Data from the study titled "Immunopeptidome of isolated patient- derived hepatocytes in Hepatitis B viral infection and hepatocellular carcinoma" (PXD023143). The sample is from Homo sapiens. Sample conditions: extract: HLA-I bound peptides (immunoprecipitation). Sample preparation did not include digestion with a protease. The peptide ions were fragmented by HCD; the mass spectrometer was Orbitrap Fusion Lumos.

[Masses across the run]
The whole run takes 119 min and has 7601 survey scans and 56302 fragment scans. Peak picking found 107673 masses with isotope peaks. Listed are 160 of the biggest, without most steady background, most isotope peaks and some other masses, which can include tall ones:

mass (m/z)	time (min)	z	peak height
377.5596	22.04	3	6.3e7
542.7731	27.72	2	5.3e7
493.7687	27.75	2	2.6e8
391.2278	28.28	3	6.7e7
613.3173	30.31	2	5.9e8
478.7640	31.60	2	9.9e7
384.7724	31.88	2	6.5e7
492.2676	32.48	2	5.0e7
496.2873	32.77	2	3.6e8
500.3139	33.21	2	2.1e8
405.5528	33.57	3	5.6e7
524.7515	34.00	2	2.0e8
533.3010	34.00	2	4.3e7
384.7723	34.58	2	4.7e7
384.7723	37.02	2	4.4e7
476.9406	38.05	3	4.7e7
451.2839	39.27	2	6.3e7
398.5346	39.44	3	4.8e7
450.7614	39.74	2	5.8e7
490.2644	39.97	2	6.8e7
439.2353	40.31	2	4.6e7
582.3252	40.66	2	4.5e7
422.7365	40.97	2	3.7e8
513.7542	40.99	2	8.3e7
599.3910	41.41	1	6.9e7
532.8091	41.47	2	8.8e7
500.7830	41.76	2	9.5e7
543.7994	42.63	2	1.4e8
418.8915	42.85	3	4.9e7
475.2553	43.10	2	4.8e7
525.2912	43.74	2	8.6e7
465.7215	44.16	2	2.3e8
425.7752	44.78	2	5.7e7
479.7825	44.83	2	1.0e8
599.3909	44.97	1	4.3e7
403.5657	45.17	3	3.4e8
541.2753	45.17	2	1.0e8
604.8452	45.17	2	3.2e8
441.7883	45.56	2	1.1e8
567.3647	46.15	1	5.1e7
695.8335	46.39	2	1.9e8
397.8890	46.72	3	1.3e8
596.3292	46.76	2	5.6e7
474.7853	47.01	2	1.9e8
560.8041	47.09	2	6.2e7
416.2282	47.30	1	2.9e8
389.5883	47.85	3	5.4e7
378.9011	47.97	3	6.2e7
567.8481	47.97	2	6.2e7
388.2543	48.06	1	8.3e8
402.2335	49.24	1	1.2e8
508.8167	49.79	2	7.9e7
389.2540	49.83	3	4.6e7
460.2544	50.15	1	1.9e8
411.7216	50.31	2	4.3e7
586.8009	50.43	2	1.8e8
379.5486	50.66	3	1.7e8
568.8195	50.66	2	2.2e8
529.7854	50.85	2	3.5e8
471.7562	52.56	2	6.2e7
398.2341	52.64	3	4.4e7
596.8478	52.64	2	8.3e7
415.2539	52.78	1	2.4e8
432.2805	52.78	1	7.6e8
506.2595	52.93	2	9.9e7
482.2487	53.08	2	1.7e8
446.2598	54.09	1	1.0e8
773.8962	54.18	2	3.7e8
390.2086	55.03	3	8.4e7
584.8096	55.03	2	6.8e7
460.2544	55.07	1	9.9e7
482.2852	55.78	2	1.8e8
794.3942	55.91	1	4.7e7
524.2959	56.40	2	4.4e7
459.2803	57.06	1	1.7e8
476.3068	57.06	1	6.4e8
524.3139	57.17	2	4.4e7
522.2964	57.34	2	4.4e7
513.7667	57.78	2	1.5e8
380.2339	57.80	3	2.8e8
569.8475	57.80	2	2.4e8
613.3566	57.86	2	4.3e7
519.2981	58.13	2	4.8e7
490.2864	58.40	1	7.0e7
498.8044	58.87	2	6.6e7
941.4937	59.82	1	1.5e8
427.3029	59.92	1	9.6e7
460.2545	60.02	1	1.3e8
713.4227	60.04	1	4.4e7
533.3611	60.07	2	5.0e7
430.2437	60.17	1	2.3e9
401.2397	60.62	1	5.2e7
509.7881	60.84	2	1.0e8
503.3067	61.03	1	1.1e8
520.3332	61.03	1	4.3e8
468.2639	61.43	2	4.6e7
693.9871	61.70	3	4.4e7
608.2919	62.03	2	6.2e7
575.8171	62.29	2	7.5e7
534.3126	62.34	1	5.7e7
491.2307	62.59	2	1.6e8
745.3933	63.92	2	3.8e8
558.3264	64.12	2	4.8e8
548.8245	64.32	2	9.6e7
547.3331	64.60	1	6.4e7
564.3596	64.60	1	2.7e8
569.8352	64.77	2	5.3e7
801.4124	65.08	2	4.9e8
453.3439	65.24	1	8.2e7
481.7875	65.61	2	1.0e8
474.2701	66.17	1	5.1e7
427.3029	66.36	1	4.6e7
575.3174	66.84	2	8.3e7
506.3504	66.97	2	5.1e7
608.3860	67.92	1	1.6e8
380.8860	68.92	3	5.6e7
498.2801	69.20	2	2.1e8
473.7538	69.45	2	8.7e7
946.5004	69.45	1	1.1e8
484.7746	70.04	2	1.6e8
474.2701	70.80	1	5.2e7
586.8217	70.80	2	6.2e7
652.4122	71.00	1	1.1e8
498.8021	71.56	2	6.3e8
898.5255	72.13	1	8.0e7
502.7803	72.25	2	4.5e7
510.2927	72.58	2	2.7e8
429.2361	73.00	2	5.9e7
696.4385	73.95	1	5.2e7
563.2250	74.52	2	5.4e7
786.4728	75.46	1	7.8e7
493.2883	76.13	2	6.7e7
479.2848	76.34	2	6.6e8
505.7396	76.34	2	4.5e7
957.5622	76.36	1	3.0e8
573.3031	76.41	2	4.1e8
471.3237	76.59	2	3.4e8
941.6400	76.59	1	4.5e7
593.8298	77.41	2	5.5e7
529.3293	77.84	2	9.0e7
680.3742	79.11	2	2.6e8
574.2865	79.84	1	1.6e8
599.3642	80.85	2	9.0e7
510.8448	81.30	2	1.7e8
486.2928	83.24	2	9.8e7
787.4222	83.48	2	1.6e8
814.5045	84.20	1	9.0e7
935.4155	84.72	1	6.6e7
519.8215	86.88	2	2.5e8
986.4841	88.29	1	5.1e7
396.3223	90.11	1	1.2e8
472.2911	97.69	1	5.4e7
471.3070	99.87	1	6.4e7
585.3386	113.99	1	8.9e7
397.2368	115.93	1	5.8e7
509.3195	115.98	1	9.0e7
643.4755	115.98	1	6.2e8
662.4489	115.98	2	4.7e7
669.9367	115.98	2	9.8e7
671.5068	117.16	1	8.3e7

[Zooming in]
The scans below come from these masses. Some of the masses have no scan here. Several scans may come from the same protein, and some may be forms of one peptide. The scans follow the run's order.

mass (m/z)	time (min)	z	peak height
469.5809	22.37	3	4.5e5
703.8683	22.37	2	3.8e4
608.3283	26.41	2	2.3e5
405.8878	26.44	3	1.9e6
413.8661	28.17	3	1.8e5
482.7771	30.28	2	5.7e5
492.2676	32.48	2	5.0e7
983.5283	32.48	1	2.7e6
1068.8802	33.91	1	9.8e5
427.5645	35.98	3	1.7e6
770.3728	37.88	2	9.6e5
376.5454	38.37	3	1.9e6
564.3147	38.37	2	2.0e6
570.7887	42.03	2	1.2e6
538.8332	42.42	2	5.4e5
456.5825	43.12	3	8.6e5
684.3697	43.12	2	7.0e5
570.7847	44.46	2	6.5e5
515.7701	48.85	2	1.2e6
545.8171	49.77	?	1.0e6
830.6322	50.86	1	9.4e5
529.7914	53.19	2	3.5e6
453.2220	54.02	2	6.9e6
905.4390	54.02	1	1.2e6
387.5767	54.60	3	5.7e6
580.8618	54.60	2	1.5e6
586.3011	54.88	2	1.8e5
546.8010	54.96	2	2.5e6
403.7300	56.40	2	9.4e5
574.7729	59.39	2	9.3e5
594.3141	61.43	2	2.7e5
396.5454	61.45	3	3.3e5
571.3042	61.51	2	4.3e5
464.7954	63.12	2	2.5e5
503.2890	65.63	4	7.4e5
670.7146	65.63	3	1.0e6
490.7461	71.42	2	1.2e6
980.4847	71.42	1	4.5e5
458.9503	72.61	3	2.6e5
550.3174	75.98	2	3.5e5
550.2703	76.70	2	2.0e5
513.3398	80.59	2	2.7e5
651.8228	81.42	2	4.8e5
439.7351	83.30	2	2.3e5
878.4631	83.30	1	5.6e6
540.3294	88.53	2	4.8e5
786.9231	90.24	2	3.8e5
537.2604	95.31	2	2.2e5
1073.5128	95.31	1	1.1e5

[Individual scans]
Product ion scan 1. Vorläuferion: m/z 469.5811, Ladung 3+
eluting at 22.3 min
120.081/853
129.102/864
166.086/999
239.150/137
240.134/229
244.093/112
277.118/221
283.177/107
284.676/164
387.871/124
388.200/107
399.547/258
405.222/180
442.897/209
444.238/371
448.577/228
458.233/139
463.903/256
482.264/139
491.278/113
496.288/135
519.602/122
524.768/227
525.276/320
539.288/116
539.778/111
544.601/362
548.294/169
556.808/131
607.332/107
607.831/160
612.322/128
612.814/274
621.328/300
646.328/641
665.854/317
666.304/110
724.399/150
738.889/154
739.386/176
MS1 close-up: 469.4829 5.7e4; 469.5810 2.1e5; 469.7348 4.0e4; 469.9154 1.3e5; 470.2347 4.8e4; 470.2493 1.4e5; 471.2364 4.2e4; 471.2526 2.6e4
Likeliest peptide: KQKEVQKENEF
How sure: 90%
From: Macoilin (MACO1, Q8N5G2)
Peak assignments: {"166.086": "y1", "666.304": "y5", "556.808": "b9++", "621.328": "b10++", "277.118": "y2-H2O", "239.150": "b2-H2O", "240.134": "b2-NH3", "120.081": "b2-H2O++", "496.288": "b4-H2O", "724.399": "b6-NH3", "491.278": "b8-NH3++", "548.294": "b9-NH3++", "612.322": "b10-H2O++", "612.814": "b10-NH3++", "463.903": "precursor-NH3+++", "244.093": "internal EN"}

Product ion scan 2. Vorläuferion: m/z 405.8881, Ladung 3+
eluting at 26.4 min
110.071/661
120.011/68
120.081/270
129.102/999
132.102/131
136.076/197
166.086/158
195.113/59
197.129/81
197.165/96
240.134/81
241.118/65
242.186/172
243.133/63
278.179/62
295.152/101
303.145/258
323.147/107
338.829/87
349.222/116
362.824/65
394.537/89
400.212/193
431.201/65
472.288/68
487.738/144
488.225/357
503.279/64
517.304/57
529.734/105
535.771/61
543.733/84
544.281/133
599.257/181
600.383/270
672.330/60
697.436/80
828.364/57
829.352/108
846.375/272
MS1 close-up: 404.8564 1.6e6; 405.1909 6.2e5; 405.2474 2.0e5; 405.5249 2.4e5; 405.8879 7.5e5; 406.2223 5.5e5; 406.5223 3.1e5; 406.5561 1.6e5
Likeliest peptide: KLKTEQGGAHF
How sure: 99%
From: X-ray repair cross-complementing protein 5 (XRCC5, P13010)
Peak assignments: {"166.086": "y1", "303.145": "y2", "431.201": "y4", "488.225": "y5", "846.375": "y8", "487.738": "y9++", "544.281": "y10++", "242.186": "b2", "599.257": "y6-NH3", "828.364": "y8-H2O", "829.352": "y8-NH3", "535.771": "y10-NH3++", "400.212": "precursor-NH3+++", "323.147": "internal GGAH", "110.071": "imm H", "120.081": "imm F"}

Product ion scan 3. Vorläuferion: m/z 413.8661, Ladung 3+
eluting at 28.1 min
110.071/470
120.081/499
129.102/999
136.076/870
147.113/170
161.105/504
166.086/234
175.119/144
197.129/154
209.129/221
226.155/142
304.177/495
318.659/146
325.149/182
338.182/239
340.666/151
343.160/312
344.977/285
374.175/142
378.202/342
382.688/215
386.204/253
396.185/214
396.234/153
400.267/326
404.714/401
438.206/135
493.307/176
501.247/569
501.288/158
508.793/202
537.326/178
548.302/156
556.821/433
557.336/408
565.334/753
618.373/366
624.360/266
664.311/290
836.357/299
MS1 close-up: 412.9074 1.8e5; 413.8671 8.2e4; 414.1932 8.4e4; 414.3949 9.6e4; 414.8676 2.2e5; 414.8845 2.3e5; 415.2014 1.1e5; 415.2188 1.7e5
Likeliest peptide: KM(+15.99)KGDYYRY
How sure: 99%
From: 14-3-3 protein eta (YWHAH, Q04917) (or a close relative)
Peak assignments: {"338.182": "y2", "501.247": "y3", "664.311": "y4", "836.357": "y6", "136.076": "imm Y"}

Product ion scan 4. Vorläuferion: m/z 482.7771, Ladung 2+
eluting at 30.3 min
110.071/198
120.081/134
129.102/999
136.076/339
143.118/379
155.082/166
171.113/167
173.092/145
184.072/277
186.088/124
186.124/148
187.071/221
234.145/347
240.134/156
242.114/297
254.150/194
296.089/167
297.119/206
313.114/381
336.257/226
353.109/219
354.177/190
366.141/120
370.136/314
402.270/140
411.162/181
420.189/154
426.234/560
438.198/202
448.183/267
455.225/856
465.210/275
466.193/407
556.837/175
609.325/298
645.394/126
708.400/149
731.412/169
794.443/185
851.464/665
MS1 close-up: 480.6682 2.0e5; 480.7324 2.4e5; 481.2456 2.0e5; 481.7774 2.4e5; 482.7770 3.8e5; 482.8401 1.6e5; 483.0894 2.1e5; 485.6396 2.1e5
Likeliest peptide: IGGKFVESK
How sure: 99%
From: Methylmalonate-semialdehyde/malonate-semialdehyde dehydrogenase [acylating], mitochondrial (ALDH6A1, Q02252)
Peak assignments: {"234.145": "y2", "609.325": "y5", "794.443": "y7", "851.464": "y8", "426.234": "y8++", "171.113": "b2", "731.412": "b7", "129.102": "y1-H2O", "143.118": "a2", "120.081": "imm F"}

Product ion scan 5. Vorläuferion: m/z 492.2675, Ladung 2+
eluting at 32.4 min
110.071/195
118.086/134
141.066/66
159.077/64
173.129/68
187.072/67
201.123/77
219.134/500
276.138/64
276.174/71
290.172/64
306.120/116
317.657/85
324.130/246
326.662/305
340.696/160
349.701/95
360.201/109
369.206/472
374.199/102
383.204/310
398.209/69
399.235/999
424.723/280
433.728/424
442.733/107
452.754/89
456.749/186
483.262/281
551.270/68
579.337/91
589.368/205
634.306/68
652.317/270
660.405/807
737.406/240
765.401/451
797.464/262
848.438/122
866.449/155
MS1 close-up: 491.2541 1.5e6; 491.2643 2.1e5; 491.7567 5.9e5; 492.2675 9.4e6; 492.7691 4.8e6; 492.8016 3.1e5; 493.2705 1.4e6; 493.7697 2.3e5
Likeliest peptide: ADHARTITV
How sure: 99%
From: Alanine--tRNA ligase, cytoplasmic (AARS1, P49588)
Peak assignments: {"118.086": "y1", "219.134": "y2", "589.368": "y5", "660.405": "y6", "797.464": "y7", "399.235": "y7++", "456.749": "y8++", "187.072": "b2", "324.130": "b3", "551.270": "b5", "276.138": "b5++", "652.317": "b6", "326.662": "b6++", "765.401": "b7", "383.204": "b7++", "866.449": "b8", "433.728": "b8++", "201.123": "y2-H2O", "306.120": "b3-H2O", "634.306": "b6-H2O", "317.657": "b6-H2O++", "374.199": "b7-H2O++", "848.438": "b8-H2O", "424.723": "b8-H2O++", "159.077": "a2", "737.406": "a7", "483.262": "precursor-H2O++", "110.071": "imm H"}

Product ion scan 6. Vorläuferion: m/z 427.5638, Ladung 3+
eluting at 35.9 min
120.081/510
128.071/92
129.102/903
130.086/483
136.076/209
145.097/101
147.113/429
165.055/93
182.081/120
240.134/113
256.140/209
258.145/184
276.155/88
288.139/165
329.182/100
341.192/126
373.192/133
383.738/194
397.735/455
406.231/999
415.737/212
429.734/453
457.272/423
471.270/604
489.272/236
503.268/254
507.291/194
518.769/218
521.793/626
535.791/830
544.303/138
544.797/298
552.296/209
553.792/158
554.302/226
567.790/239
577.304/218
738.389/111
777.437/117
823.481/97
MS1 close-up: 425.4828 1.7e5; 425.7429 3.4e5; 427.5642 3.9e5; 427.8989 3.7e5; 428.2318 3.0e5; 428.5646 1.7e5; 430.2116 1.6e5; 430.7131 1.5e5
Likeliest peptide: RM(+15.99)RDAVLFEK
How sure: 99%
From: Plasminogen-like protein B (PLGLB1, Q02325)
Peak assignments: {"147.113": "y1", "276.155": "y2", "489.272": "y8++", "288.139": "b4++", "373.192": "b6++", "429.734": "b7++", "503.268": "b8++", "567.790": "b9++", "129.102": "y1-H2O", "130.086": "y1-NH3", "258.145": "y2-H2O", "553.792": "y9-H2O++", "406.231": "precursor-CH4SO+++", "120.081": "imm F"}

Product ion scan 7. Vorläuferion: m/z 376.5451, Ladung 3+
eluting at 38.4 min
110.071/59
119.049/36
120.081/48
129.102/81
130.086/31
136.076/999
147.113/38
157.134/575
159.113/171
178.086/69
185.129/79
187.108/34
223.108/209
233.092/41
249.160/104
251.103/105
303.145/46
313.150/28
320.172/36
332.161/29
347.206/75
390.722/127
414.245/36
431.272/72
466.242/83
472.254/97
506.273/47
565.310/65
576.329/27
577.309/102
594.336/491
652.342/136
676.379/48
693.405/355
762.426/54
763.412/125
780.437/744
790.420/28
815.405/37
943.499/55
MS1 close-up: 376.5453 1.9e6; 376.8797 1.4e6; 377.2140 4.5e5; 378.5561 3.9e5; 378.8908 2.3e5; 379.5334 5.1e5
Likeliest peptide: ALYSVYRQK
How sure: 99%
From: Mitochondrial ubiquitin ligase activator of NFKB 1 (MUL1, Q969V5)
Peak assignments: {"147.113": "y1", "431.272": "y3", "594.336": "y4", "693.405": "y5", "347.206": "y5++", "780.437": "y6", "390.722": "y6++", "943.499": "y7", "472.254": "y7++", "185.129": "b2", "129.102": "y1-H2O", "130.086": "y1-NH3", "414.245": "y3-NH3", "576.329": "y4-H2O", "577.309": "y4-NH3", "676.379": "y5-NH3", "762.426": "y6-H2O", "763.412": "y6-NH3", "157.134": "a2", "159.113": "internal SV-CO", "187.108": "internal SV", "223.108": "internal YS-CO", "233.092": "internal YS-H2O", "251.103": "internal YS", "320.172": "internal YR", "506.273": "internal SVYR", "136.076": "imm Y"}

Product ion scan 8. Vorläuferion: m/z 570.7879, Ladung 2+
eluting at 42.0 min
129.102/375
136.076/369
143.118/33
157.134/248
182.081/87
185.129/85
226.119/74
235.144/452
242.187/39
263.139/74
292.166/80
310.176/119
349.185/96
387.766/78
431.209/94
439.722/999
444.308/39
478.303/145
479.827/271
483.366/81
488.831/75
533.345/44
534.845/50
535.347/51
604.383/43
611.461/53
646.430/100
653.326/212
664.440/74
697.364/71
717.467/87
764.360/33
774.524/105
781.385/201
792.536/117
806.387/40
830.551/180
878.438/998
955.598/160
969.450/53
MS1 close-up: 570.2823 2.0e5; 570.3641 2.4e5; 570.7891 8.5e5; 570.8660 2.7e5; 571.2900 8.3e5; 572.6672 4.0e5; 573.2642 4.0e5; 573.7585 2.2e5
Likeliest peptide: YVPQSRVEY
How sure: 99%
From: Complement factor H-related protein 3 (CFHR3, Q02985) (or a close relative)
Peak assignments: {"182.081": "y1", "653.326": "y5", "781.385": "y6", "878.438": "y7", "439.722": "y7++", "263.139": "b2", "764.360": "y6-NH3", "431.209": "y7-NH3++", "235.144": "a2", "226.119": "internal PQ", "697.364": "internal PQSRVE", "136.076": "imm Y"}

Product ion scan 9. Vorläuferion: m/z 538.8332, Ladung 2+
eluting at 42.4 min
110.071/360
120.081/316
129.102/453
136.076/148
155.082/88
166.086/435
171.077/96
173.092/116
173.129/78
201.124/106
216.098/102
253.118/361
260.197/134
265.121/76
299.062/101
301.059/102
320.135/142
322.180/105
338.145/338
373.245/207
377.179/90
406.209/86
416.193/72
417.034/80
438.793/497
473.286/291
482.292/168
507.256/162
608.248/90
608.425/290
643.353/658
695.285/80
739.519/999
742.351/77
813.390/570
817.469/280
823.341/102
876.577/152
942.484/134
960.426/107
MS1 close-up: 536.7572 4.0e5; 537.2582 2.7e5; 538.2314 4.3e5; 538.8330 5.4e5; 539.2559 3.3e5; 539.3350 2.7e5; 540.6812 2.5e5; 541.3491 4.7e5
Likeliest peptide: AEHPRLLKL
How sure: 99%
From: N-acetylgalactosamine kinase (GALK2, Q01415)
Peak assignments: {"260.197": "y2", "739.519": "y6", "876.577": "y7", "438.793": "y7++", "338.145": "b3", "817.469": "b7", "473.286": "b8++", "320.135": "b3-H2O", "173.092": "a2", "608.425": "internal PRLLK", "110.071": "imm H"}

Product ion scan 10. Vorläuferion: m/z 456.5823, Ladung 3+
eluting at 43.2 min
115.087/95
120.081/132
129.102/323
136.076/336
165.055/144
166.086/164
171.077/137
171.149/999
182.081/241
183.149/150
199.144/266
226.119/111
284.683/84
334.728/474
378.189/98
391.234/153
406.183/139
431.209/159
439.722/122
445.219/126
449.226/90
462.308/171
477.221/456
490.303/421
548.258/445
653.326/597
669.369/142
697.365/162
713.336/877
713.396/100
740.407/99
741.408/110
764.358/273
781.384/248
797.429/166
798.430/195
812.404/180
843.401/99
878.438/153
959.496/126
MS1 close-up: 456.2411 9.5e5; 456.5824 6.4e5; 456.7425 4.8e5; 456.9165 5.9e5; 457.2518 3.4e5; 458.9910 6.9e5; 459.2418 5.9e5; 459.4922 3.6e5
Against scan 8, the neutral mass is about 227.16 Da heavier. Shared peaks include that scan's y1, y5, y6, y7 and y7++. Moved by the same mass: that scan's b2 to 490.303 (b4 here).
Likeliest peptide: KVYVPQSRVEY
How sure: 99%
From: Complement factor H-related protein 3 (CFHR3, Q02985) (or a close relative)
Peak assignments: {"182.081": "y1", "653.326": "y5", "781.384": "y6", "878.438": "y7", "439.722": "y7++", "391.234": "b3", "490.303": "b4", "764.358": "y6-NH3", "431.209": "y7-NH3++", "959.496": "y8-H2O", "462.308": "a4", "697.365": "internal PQSRVE", "136.076": "imm Y"}

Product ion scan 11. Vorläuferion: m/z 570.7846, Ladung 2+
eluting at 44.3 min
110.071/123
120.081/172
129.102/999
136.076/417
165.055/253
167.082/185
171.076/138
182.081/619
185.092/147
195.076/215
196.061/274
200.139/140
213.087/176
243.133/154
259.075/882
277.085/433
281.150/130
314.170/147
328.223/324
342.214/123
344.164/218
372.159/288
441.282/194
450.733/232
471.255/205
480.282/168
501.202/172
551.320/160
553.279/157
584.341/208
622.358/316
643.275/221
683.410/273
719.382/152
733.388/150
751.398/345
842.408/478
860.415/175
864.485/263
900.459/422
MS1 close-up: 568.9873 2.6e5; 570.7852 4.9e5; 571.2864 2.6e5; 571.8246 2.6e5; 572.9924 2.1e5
Likeliest peptide: EM(+15.99)IEAAKAVY
How sure: 99%
From: Alanine--tRNA ligase, cytoplasmic (AARS1, P49588)
Peak assignments: {"182.081": "y1", "281.150": "y2", "480.282": "y4", "551.320": "y5", "622.358": "y6", "751.398": "y7", "864.485": "y8", "277.085": "b2", "860.415": "b8", "733.388": "y7-H2O", "213.087": "b2-CH4SO", "259.075": "b2-H2O", "372.159": "b3-H2O", "501.202": "b4-H2O", "643.275": "b6-H2O", "842.408": "b8-H2O", "200.139": "internal AK", "243.133": "internal IE", "314.170": "internal IEA", "342.214": "internal AAKA", "136.076": "imm Y"}

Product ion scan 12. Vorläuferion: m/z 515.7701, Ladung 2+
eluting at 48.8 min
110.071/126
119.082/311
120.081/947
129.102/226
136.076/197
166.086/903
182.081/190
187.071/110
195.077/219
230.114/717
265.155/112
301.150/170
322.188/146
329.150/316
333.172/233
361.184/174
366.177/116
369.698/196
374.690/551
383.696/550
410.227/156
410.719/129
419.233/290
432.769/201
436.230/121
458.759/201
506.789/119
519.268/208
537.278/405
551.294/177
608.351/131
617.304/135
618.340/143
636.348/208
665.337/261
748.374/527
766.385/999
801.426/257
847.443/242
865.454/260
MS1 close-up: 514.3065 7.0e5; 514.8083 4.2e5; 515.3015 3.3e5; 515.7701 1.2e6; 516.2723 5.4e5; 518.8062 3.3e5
Likeliest peptide: TQAIHNTVF
How sure: 99%
From: Syndetin (VPS50, Q96JG6)
Peak assignments: {"166.086": "y1", "265.155": "y2", "617.304": "y5", "801.426": "y7", "230.114": "b2", "301.150": "b3", "551.294": "b5", "665.337": "b6", "333.172": "b6++", "766.385": "b7", "383.696": "b7++", "865.454": "b8", "748.374": "b7-H2O", "374.690": "b7-H2O++", "847.443": "b8-H2O", "322.188": "internal AIH", "436.230": "internal AIHN", "110.071": "imm H", "120.081": "imm F"}

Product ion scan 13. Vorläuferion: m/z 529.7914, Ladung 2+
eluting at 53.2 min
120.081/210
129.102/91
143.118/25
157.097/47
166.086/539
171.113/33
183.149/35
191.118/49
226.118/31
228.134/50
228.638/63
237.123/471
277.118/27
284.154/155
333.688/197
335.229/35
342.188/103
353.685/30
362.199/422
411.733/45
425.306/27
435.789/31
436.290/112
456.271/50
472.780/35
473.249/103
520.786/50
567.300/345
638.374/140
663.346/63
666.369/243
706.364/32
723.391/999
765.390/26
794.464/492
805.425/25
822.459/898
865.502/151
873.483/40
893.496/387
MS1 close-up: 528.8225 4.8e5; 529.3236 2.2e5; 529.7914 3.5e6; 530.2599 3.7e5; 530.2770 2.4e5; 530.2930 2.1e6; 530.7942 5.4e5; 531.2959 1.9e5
Likeliest peptide: RANPQVGVAF
How sure: 99%
From: X-ray repair cross-complementing protein 5 (XRCC5, P13010)
Peak assignments: {"166.086": "y1", "237.123": "y2", "342.188": "b3", "567.300": "b5", "284.154": "b5++", "666.369": "b6", "333.688": "b6++", "723.391": "b7", "362.199": "b7++", "822.459": "b8", "411.733": "b8++", "893.496": "b9", "706.364": "b7-NH3", "353.685": "b7-NH3++", "805.425": "b8-NH3", "638.374": "a6", "794.464": "a8", "865.502": "a9", "520.786": "precursor-H2O++", "129.102": "internal VG-CO", "143.118": "internal VA-CO", "157.097": "internal VG", "171.113": "internal VA", "226.118": "internal PQ", "228.134": "internal QV", "120.081": "imm F"}

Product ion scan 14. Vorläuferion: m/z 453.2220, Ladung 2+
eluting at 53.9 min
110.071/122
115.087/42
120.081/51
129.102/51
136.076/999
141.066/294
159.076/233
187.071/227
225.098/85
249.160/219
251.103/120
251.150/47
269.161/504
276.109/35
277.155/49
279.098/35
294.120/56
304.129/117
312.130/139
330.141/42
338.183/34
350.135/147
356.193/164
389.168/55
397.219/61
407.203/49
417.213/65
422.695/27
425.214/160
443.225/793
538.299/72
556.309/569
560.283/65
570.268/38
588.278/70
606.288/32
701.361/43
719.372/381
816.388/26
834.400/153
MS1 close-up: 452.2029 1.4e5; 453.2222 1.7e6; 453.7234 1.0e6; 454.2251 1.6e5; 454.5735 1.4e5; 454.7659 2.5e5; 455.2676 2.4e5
Likeliest peptide: ADYLSSHL
How sure: 99%
From: Tudor-interacting repair regulator protein (NUDT16L1, Q9BRJ7)
Peak assignments: {"269.161": "y2", "356.193": "y3", "443.225": "y4", "556.309": "y5", "719.372": "y6", "834.400": "y7", "187.071": "b2", "350.135": "b3", "251.150": "y2-H2O", "338.183": "y3-H2O", "425.214": "y4-H2O", "538.299": "y5-H2O", "701.361": "y6-H2O", "816.388": "y7-H2O", "159.076": "a2", "225.098": "internal SH", "249.160": "internal YL-CO", "251.103": "internal DY-CO", "277.155": "internal YL", "279.098": "internal DY", "294.120": "internal SSH-H2O", "312.130": "internal SSH", "110.071": "imm H", "136.076": "imm Y"}

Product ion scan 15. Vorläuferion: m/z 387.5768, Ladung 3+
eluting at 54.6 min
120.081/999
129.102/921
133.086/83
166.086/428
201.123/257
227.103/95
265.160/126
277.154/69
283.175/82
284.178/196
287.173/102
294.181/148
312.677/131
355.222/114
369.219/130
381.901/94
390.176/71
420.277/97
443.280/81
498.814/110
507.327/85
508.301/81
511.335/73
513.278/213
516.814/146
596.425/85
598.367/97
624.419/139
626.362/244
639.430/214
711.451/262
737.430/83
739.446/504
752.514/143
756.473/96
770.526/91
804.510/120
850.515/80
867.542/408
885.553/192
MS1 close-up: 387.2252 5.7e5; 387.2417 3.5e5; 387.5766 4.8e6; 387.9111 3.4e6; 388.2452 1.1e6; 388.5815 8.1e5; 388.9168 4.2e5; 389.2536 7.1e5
Likeliest peptide: KDLQRLLKF
How sure: 99%
From: Inositol polyphosphate 5-phosphatase OCRL (OCRL, Q01968)
Peak assignments: {"166.086": "y1", "294.181": "y2", "804.510": "y6", "516.814": "y8++", "867.542": "b7", "277.154": "y2-NH3", "508.301": "y8-NH3++", "227.103": "b2-NH3", "312.677": "b5-NH3++", "737.430": "b6-NH3", "369.219": "b6-NH3++", "850.515": "b7-NH3", "381.901": "precursor-NH3+++", "511.335": "internal LQRL", "513.278": "internal DLQR", "120.081": "imm F"}

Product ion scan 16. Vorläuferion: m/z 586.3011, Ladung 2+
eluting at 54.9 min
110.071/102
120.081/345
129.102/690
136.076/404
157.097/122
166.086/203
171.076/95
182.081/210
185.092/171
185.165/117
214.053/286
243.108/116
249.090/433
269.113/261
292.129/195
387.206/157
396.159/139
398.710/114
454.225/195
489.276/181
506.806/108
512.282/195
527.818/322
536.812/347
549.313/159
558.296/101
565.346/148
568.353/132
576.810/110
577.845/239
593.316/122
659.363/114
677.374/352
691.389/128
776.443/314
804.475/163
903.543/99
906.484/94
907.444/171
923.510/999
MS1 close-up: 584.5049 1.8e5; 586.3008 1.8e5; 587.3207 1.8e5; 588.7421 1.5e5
Likeliest peptide: TM(+15.99)FVQRQVF
How sure: 99%
From: X-ray repair cross-complementing protein 5 (XRCC5, P13010)
Peak assignments: {"166.086": "y1", "549.313": "y4", "677.374": "y5", "776.443": "y6", "923.510": "y7", "249.090": "b2", "396.159": "b3", "907.444": "b7", "454.225": "b7++", "906.484": "y7-NH3", "185.092": "b2-CH4SO", "120.081": "imm F"}

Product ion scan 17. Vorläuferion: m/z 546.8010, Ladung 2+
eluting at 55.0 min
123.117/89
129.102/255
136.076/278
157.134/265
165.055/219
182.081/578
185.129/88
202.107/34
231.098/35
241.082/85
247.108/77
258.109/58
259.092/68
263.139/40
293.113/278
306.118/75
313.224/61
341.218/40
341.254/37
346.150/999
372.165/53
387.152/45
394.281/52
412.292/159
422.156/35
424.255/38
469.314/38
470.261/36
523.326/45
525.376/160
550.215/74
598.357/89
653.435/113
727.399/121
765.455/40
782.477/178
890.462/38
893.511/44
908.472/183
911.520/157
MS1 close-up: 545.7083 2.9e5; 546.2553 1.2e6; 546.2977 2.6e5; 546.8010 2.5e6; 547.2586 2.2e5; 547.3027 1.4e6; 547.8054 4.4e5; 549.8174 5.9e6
Likeliest peptide: ALKVLQEEY
How sure: 99%
From: Na(+)/citrate cotransporter (SLC13A5, Q86YT5)
Peak assignments: {"182.081": "y1", "908.472": "y7", "185.129": "b2", "313.224": "b3", "412.292": "b4", "525.376": "b5", "653.435": "b6", "782.477": "b7", "911.520": "b8", "293.113": "y2-H2O", "422.156": "y3-H2O", "550.215": "y4-H2O", "890.462": "y7-H2O", "394.281": "b4-H2O", "765.455": "b7-NH3", "893.511": "b8-H2O", "157.134": "a2", "231.098": "internal EE-CO", "241.082": "internal EE-H2O", "258.109": "internal QE", "259.092": "internal EE", "341.218": "internal VLQ", "341.254": "internal LKV", "387.152": "internal QEE", "469.314": "internal KVLQ", "470.261": "internal VLQE", "136.076": "imm Y"}

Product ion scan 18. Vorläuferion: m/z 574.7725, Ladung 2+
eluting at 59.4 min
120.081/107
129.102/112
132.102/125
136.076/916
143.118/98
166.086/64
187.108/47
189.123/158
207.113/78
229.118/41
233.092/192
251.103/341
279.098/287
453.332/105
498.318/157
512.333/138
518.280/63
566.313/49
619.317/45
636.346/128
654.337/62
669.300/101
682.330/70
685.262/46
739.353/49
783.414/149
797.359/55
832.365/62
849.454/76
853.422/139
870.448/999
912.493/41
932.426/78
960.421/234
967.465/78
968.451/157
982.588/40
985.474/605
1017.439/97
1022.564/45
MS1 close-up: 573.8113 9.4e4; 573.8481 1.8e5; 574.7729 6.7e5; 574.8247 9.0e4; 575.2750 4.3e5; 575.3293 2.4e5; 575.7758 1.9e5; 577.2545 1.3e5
Likeliest peptide: YDSFRYQGL
How sure: 99%
From: Macoilin (MACO1, Q8N5G2)
Peak assignments: {"132.102": "y1", "189.123": "y2", "636.346": "y5", "783.414": "y6", "870.448": "y7", "985.474": "y8", "279.098": "b2", "669.300": "b5", "832.365": "b6", "960.421": "b7", "1017.439": "b8", "619.317": "y5-NH3", "853.422": "y7-NH3", "967.465": "y8-H2O", "968.451": "y8-NH3", "251.103": "a2", "932.426": "a7", "120.081": "imm F", "136.076": "imm Y"}

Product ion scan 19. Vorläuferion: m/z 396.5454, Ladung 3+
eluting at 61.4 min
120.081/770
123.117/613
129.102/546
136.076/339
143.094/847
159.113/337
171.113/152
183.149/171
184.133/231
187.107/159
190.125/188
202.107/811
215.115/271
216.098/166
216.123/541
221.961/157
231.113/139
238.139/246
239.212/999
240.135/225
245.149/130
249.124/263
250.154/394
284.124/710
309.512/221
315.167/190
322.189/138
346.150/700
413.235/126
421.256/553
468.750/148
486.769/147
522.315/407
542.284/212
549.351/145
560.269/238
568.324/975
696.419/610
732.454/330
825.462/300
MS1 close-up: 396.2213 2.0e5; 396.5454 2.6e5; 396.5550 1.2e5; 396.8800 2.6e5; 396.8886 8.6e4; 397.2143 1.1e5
Likeliest peptide: SQFEKFVRF
How sure: 99%
From: Kynurenine--oxoglutarate transaminase 3 (KYAT3, Q6YP21)
Peak assignments: {"322.189": "y2", "421.256": "y3", "568.324": "y4", "696.419": "y5", "825.462": "y6", "413.235": "y6++", "486.769": "y7++", "216.098": "b2", "542.284": "y8-NH3++", "120.081": "imm F"}

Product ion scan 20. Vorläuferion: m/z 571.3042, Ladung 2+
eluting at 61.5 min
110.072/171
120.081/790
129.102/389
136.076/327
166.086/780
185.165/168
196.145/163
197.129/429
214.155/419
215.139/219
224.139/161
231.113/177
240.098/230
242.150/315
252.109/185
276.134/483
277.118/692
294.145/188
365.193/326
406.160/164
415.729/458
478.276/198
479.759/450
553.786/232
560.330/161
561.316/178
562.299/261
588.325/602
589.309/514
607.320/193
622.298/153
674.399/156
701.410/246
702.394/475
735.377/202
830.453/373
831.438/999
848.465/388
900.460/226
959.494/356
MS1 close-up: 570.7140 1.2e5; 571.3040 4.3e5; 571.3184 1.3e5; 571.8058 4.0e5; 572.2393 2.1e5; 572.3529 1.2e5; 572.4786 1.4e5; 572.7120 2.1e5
Likeliest peptide: QLINHIEQF
How sure: 90%
From: X-ray repair cross-complementing protein 5 (XRCC5, P13010)
Peak assignments: {"166.086": "y1", "294.145": "y2", "900.460": "y7", "242.150": "b2", "848.465": "b7", "276.134": "y2-H2O", "277.118": "y2-NH3", "406.160": "y3-NH3", "224.139": "b2-H2O", "588.325": "b5-H2O", "589.309": "b5-NH3", "701.410": "b6-H2O", "702.394": "b6-NH3", "830.453": "b7-H2O", "831.438": "b7-NH3", "415.729": "b7-H2O++", "959.494": "b8-NH3", "479.759": "b8-H2O++", "214.155": "a2", "562.299": "precursor-H2O++", "252.109": "internal NH", "365.193": "internal INH", "478.276": "internal LINH", "110.072": "imm H", "120.081": "imm F"}

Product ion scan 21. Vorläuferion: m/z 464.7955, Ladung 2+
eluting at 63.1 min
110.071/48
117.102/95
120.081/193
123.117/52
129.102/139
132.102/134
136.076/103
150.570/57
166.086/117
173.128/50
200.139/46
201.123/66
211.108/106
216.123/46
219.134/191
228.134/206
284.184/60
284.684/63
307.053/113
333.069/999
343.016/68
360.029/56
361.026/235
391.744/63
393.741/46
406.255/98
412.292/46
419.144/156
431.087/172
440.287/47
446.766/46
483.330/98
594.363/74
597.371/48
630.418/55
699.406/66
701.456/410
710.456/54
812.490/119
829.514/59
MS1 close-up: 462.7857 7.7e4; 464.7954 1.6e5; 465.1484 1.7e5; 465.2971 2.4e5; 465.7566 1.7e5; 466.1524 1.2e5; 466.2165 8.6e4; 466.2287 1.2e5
Likeliest peptide: VQAKLGISL
How sure: 99%
From: N-acetylgalactosamine kinase (GALK2, Q01415)
Peak assignments: {"132.102": "y1", "219.134": "y2", "630.418": "y6", "701.456": "y7", "829.514": "y8", "228.134": "b2", "597.371": "b6", "710.456": "b7", "201.123": "y2-H2O", "812.490": "y8-NH3", "406.255": "y8-H2O++", "211.108": "b2-NH3", "200.139": "a2", "412.292": "internal KLGI"}

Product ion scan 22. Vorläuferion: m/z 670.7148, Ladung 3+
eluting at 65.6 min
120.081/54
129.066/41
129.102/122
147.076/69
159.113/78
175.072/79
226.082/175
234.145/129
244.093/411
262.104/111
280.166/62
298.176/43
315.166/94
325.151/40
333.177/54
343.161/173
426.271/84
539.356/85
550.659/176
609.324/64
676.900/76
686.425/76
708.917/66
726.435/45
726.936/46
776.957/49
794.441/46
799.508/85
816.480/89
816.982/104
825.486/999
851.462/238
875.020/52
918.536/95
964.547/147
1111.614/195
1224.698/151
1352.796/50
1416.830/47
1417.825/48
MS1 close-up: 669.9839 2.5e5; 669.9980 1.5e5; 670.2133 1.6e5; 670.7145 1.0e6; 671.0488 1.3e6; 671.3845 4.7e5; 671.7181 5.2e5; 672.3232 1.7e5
Against scan 4, this peptide measures about 1045.58 Da heavier. The peaks in common include that scan's y2, y5, y7 and y8.
Likeliest peptide: SSSVPTVKLFIGGKFVESK
How sure: 99%
From: Methylmalonate-semialdehyde/malonate-semialdehyde dehydrogenase [acylating], mitochondrial (ALDH6A1, Q02252)
Peak assignments: {"234.145": "y2", "609.324": "y5", "794.441": "y7", "851.462": "y8", "964.547": "y9", "1111.614": "y10", "1224.698": "y11", "1352.796": "y12", "676.900": "y12++", "726.435": "y13++", "776.957": "y14++", "825.486": "y15++", "875.020": "y16++", "918.536": "y17++", "175.072": "b2", "262.104": "b3", "129.102": "y1-H2O", "816.480": "y15-H2O++", "244.093": "b3-H2O", "343.161": "b4-H2O", "147.076": "a2", "280.166": "internal VPT-H2O", "298.176": "internal VPT", "426.271": "internal PTVK", "539.356": "internal PTVKL", "686.425": "internal PTVKLF", "120.081": "imm F", "726.936": "y13++ isotope", "816.982": "y15-H2O++ isotope"}

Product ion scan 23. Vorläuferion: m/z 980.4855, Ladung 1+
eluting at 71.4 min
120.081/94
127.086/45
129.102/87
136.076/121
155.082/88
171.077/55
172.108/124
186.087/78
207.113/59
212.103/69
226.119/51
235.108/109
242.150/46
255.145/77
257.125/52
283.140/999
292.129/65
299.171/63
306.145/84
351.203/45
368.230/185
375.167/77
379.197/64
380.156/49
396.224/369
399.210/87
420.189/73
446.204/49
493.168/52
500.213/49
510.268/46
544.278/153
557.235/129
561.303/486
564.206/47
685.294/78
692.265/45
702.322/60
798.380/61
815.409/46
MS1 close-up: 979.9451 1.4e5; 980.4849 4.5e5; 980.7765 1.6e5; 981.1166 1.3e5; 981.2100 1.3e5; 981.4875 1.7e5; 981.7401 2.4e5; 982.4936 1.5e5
Likeliest peptide: YAANPGQLF
How sure: 99%
From: Tudor-interacting repair regulator protein (NUDT16L1, Q9BRJ7)
Peak assignments: {"561.303": "y5", "235.108": "b2", "306.145": "b3", "420.189": "b4", "702.322": "b7", "815.409": "b8", "544.278": "y5-NH3", "500.213": "b5-NH3", "557.235": "b6-NH3", "685.294": "b7-NH3", "798.380": "b8-NH3", "207.113": "a2", "257.125": "internal AAN", "283.140": "internal ANP", "299.171": "internal GQL", "396.224": "internal PGQL", "120.081": "imm F", "136.076": "imm Y"}

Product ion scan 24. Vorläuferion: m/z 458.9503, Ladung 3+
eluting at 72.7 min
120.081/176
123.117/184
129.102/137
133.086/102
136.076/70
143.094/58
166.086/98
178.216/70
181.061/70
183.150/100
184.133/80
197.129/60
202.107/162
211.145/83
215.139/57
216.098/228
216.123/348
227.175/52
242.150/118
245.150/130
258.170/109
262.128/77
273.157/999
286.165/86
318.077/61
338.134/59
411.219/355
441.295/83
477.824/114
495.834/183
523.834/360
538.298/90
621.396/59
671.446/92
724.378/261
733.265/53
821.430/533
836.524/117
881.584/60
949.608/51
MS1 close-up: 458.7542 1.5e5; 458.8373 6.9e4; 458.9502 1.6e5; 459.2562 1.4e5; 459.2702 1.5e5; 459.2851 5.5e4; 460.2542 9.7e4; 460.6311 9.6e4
Likeliest peptide: SQIPLSKIKTLF
How sure: 99%
From: X-ray repair cross-complementing protein 5 (XRCC5, P13010)
Peak assignments: {"166.086": "y1", "621.396": "y5", "836.524": "y7", "949.608": "y8", "523.834": "y9++", "216.098": "b2", "120.081": "imm F"}

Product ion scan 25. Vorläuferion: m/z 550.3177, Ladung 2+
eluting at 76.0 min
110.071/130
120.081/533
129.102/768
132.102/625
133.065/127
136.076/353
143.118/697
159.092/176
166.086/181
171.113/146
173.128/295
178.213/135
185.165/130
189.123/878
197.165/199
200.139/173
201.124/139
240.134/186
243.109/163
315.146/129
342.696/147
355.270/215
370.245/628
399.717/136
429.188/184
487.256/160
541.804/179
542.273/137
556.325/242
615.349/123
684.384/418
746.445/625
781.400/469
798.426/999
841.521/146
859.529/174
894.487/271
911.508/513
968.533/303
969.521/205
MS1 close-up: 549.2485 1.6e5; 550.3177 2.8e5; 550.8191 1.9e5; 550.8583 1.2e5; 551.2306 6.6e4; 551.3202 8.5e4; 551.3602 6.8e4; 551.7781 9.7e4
Likeliest peptide: KQIWQNLGL
How sure: 99%
From: Alanine--tRNA ligase, cytoplasmic (AARS1, P49588)
Peak assignments: {"132.102": "y1", "189.123": "y2", "370.245": "b3", "556.325": "b4", "684.384": "b5", "342.696": "b5++", "798.426": "b6", "399.717": "b6++", "911.508": "b7", "968.533": "b8", "171.113": "y2-H2O", "240.134": "b2-NH3", "781.400": "b6-NH3", "894.487": "b7-NH3", "541.804": "precursor-NH3++", "243.109": "internal QN", "315.146": "internal WQ", "429.188": "internal WQN", "542.273": "internal IWQN", "159.092": "imm W"}

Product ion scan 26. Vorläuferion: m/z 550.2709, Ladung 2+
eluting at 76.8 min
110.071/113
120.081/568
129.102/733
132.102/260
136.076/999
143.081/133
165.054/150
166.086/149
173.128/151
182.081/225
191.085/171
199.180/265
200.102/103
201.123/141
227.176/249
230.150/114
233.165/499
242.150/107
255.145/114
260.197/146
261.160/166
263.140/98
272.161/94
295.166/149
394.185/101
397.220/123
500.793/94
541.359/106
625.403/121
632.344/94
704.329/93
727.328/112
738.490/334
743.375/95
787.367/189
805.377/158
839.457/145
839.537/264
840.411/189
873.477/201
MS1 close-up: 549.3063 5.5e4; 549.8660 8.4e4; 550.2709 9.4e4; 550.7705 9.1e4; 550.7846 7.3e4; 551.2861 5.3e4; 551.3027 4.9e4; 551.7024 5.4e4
Likeliest peptide: M(+15.99)LTDLNTYL
How sure: 65%
Runners-up: QLSIM(+15.99)DTIY [10%]
The fragments do not clearly separate these candidates.
From: PRKCA-binding protein (PICK1, Q9NRD5), if the peptide is right
Peak assignments (top candidate): {"132.102": "y1", "295.166": "y2", "704.329": "b6", "805.377": "b7", "787.367": "b7-H2O", "136.076": "imm Y"}

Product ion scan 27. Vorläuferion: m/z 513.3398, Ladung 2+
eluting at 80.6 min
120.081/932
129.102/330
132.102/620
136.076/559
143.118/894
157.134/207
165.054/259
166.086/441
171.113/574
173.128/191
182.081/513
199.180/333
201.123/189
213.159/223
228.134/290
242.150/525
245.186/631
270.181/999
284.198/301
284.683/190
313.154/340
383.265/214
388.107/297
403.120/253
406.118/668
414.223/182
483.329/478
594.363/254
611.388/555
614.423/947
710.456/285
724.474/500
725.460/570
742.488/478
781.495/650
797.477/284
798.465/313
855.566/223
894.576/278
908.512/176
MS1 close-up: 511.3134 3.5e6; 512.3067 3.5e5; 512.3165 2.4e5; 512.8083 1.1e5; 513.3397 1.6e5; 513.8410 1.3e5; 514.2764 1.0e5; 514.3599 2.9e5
Likeliest peptide: GLLQGKLALL
How sure: 99%
From: Ribosyldihydronicotinamide dehydrogenase [quinone] (NQO2, P16083)
Peak assignments: {"132.102": "y1", "245.186": "y2", "614.423": "y6", "742.488": "y7", "855.566": "y8", "171.113": "b2", "284.198": "b3", "710.456": "b7", "781.495": "b8", "894.576": "b9", "725.460": "y7-NH3", "143.118": "a2"}

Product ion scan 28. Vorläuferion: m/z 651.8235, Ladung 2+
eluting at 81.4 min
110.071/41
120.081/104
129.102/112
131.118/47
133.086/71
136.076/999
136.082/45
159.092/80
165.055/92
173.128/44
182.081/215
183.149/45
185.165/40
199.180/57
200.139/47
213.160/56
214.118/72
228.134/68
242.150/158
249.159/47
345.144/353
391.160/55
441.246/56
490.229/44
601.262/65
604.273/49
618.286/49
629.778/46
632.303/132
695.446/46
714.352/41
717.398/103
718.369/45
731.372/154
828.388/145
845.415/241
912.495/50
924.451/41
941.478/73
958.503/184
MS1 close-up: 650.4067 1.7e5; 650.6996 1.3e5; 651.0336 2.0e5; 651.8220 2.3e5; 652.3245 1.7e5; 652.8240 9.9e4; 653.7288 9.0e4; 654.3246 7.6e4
Likeliest peptide: IQFENVNIYY
How sure: 99%
From: Amyloid beta A4 precursor protein-binding family B member 1-interacting protein (APBB1IP, Q7Z5R6)
Peak assignments: {"182.081": "y1", "345.144": "y2", "242.150": "b2", "632.303": "b5", "731.372": "b6", "845.415": "b7", "958.503": "b8", "714.352": "b6-NH3", "828.388": "b7-NH3", "941.478": "b8-NH3", "200.139": "internal NI-CO", "214.118": "internal NV", "228.134": "internal NI", "391.160": "internal FEN", "441.246": "internal NVNI", "490.229": "internal FENV", "120.081": "imm F", "136.076": "imm Y"}

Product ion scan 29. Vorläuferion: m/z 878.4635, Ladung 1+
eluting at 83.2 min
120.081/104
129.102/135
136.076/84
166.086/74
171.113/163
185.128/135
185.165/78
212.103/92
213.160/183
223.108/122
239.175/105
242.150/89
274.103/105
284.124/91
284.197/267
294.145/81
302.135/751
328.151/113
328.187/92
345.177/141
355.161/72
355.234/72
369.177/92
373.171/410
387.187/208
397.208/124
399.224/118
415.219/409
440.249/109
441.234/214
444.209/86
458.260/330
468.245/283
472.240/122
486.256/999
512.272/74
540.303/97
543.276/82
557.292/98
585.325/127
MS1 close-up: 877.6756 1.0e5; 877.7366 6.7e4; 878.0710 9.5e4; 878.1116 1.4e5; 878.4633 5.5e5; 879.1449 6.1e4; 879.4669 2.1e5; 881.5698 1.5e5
Likeliest peptide: SDVLAVAGF
How sure: 99%
From: Fetuin-B (FETUB, Q9UGM5)
Peak assignments: {"166.086": "y1", "223.108": "y2", "294.145": "y3", "302.135": "b3", "415.219": "b4", "486.256": "b5", "585.325": "b6", "397.208": "b4-H2O", "468.245": "b5-H2O", "458.260": "a5", "171.113": "internal AV", "185.128": "internal LA", "185.165": "internal VL-CO", "213.160": "internal VL", "242.150": "internal AVA", "284.197": "internal VLA", "328.187": "internal DVL", "355.234": "internal LAVA", "399.224": "internal DVLA", "120.081": "imm F"}

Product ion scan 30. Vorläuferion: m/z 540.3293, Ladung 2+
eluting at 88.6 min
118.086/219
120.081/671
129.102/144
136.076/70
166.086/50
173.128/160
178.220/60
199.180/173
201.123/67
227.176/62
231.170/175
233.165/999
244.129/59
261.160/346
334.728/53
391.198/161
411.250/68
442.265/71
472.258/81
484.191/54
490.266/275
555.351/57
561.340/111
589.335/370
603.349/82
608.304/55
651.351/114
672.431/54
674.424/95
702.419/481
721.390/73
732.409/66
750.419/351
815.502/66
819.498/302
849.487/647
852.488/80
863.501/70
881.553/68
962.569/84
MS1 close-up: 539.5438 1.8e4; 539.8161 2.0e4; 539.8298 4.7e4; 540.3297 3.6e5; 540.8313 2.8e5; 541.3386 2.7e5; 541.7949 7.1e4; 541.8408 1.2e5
Likeliest peptide: FLFDKVVIV
How sure: 99%
From: Guanine nucleotide exchange factor VAV2 (VAV2, P52735)
Peak assignments: {"118.086": "y1", "231.170": "y2", "672.431": "y6", "819.498": "y7", "261.160": "b2", "651.351": "b5", "750.419": "b6", "849.487": "b7", "962.569": "b8", "732.409": "b6-H2O", "233.165": "a2", "244.129": "internal DK", "391.198": "internal FDK", "442.265": "internal DKVV", "490.266": "internal FDKV", "120.081": "imm F"}

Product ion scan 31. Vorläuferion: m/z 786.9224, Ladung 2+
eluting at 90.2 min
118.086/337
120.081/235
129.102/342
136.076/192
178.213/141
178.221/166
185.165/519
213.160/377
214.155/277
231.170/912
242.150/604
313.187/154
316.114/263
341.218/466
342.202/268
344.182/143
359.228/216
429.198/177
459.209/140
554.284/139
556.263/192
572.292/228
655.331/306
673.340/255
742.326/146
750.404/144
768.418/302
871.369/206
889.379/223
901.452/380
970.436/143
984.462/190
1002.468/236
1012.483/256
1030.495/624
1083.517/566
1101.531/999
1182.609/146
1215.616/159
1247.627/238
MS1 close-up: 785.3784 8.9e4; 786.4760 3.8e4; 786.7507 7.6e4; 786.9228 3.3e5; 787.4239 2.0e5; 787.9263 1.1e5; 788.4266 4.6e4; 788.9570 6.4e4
Likeliest peptide: VLETETLDEAIQIV
How sure: 99%
From: Methylmalonate-semialdehyde/malonate-semialdehyde dehydrogenase [acylating], mitochondrial (ALDH6A1, Q02252)
Peak assignments: {"118.086": "y1", "231.170": "y2", "359.228": "y3", "213.160": "b2", "342.202": "b3", "572.292": "b5", "673.340": "b6", "901.452": "b8", "1030.495": "b9", "1101.531": "b10", "341.218": "y3-H2O", "554.284": "b5-H2O", "655.331": "b6-H2O", "768.418": "b7-H2O", "1012.483": "b9-H2O", "1083.517": "b10-H2O", "185.165": "a2", "214.155": "internal IQ-CO", "242.150": "internal IQ", "313.187": "internal AIQ", "316.114": "internal DEA", "344.182": "internal LET", "429.198": "internal LDEA", "459.209": "internal ETLD"}

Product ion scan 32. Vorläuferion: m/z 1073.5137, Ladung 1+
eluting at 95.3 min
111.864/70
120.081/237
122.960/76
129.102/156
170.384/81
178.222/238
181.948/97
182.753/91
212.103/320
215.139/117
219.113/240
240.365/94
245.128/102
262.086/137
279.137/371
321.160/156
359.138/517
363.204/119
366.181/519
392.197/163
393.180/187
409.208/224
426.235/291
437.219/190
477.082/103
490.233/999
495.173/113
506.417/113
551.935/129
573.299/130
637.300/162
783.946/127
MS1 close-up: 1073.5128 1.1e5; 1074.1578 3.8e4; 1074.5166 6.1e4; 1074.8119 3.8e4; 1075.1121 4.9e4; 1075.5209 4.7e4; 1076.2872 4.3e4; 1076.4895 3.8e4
Likeliest peptide: FAFAFPNM(+15.99)L
How sure: 99%
From: Na(+)/citrate cotransporter (SLC13A5, Q86YT5)
Peak assignments: {"279.137": "y2", "393.180": "y3", "490.233": "y4", "637.300": "y5", "219.113": "b2", "366.181": "b3", "437.219": "b4", "215.139": "y2-CH4SO", "426.235": "y4-CH4SO", "212.103": "internal PN", "245.128": "internal FP", "262.086": "internal NM(+15.99)", "359.138": "internal PNM(+15.99)", "120.081": "imm F"}

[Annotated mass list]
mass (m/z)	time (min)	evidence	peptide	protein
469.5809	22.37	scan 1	KQKEVQKENEF	MACO1
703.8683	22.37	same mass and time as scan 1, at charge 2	KQKEVQKENEF	MACO1
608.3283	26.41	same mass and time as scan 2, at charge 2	KLKTEQGGAHF	XRCC5
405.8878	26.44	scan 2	KLKTEQGGAHF	XRCC5
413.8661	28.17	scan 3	KM(+15.99)KGDYYRY	YWHAH (or a close relative)
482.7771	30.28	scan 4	IGGKFVESK	ALDH6A1
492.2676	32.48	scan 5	ADHARTITV	AARS1
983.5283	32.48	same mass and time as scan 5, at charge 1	ADHARTITV	AARS1
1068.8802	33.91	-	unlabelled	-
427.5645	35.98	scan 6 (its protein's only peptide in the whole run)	RM(+15.99)RDAVLFEK	PLGLB1 (rests on one peptide)
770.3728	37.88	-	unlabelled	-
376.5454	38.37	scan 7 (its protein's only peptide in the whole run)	ALYSVYRQK	MUL1 (rests on one peptide)
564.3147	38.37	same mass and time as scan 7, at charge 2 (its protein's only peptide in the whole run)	ALYSVYRQK	MUL1 (rests on one peptide)
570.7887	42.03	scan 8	YVPQSRVEY	CFHR3 (or a close relative)
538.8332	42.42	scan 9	AEHPRLLKL	GALK2
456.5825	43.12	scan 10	KVYVPQSRVEY	CFHR3 (or a close relative)
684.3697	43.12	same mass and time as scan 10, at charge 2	KVYVPQSRVEY	CFHR3 (or a close relative)
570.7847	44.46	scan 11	EM(+15.99)IEAAKAVY	AARS1
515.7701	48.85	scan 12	TQAIHNTVF	VPS50
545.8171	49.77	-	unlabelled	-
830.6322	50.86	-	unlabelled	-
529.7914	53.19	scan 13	RANPQVGVAF	XRCC5
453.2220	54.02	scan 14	ADYLSSHL	NUDT16L1
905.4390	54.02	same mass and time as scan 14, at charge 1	ADYLSSHL	NUDT16L1
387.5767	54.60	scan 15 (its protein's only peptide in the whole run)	KDLQRLLKF	OCRL (rests on one peptide)
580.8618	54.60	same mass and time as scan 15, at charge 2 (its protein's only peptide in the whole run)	KDLQRLLKF	OCRL (rests on one peptide)
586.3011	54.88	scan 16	TM(+15.99)FVQRQVF	XRCC5
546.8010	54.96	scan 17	ALKVLQEEY	SLC13A5
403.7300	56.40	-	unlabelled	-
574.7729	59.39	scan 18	YDSFRYQGL	MACO1
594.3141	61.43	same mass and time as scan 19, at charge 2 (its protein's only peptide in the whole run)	SQFEKFVRF	KYAT3 (rests on one peptide)
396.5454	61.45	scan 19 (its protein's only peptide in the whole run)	SQFEKFVRF	KYAT3 (rests on one peptide)
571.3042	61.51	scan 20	QLINHIEQF	XRCC5
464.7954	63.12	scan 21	VQAKLGISL	GALK2
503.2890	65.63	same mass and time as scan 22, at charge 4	SSSVPTVKLFIGGKFVESK	ALDH6A1
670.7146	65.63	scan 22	SSSVPTVKLFIGGKFVESK	ALDH6A1
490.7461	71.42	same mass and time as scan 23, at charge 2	YAANPGQLF	NUDT16L1
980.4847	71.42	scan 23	YAANPGQLF	NUDT16L1
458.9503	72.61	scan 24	SQIPLSKIKTLF	XRCC5
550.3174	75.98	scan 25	KQIWQNLGL	AARS1
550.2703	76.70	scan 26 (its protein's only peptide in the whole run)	M(+15.99)LTDLNTYL (uncertain)	PICK1, if the peptide is right (rests on one peptide)
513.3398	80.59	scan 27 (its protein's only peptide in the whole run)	GLLQGKLALL	NQO2 (rests on one peptide)
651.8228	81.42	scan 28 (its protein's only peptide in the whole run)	IQFENVNIYY	APBB1IP (rests on one peptide)
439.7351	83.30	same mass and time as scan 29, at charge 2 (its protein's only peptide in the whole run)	SDVLAVAGF	FETUB (rests on one peptide)
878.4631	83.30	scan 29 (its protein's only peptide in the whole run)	SDVLAVAGF	FETUB (rests on one peptide)
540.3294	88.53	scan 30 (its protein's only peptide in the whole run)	FLFDKVVIV	VAV2 (rests on one peptide)
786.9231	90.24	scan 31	VLETETLDEAIQIV	ALDH6A1
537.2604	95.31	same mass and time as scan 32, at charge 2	FAFAFPNM(+15.99)L	SLC13A5
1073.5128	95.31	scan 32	FAFAFPNM(+15.99)L	SLC13A5

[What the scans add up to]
- Scans 1 and 18: 2 peptides of Macoilin (MACO1, Q8N5G2). These scans cover residues 66-74 and 182-192 of its 664 residues.
- Scans 2, 13, 16, 20 and 24: 5 peptides of X-ray repair cross-complementing protein 5 (XRCC5, P13010). These scans cover residues 39-47, 400-409, 526-537, 566-576 and 615-623 of its 732 residues.
- Scans 4, 22 and 31: 3 peptides of Methylmalonate-semialdehyde/malonate-semialdehyde dehydrogenase [acylating], mitochondrial (ALDH6A1, Q02252). These scans cover residues 34-52 and 425-438 of its 535 residues.
- Scans 5, 11 and 25: 3 peptides of Alanine--tRNA ligase, cytoplasmic (AARS1, P49588). These scans cover residues 153-161, 299-307 and 658-667 of its 968 residues.
- Scans 8 and 10: 2 peptides of Complement factor H-related protein 3 (CFHR3, Q02985). These scans cover residues 227-237 of its 330 residues. Each could also come from a close relative.
- Scans 9 and 21: 2 peptides of N-acetylgalactosamine kinase (GALK2, Q01415). These scans cover residues 14-22 and 271-279 of its 458 residues.
- Scans 14 and 23: 2 peptides of Tudor-interacting repair regulator protein (NUDT16L1, Q9BRJ7). These scans cover residues 33-41 and 94-101 of its 211 residues.
- Scans 17 and 32: 2 peptides of Na(+)/citrate cotransporter (SLC13A5, Q86YT5). These scans cover residues 254-262 and 298-306 of its 568 residues.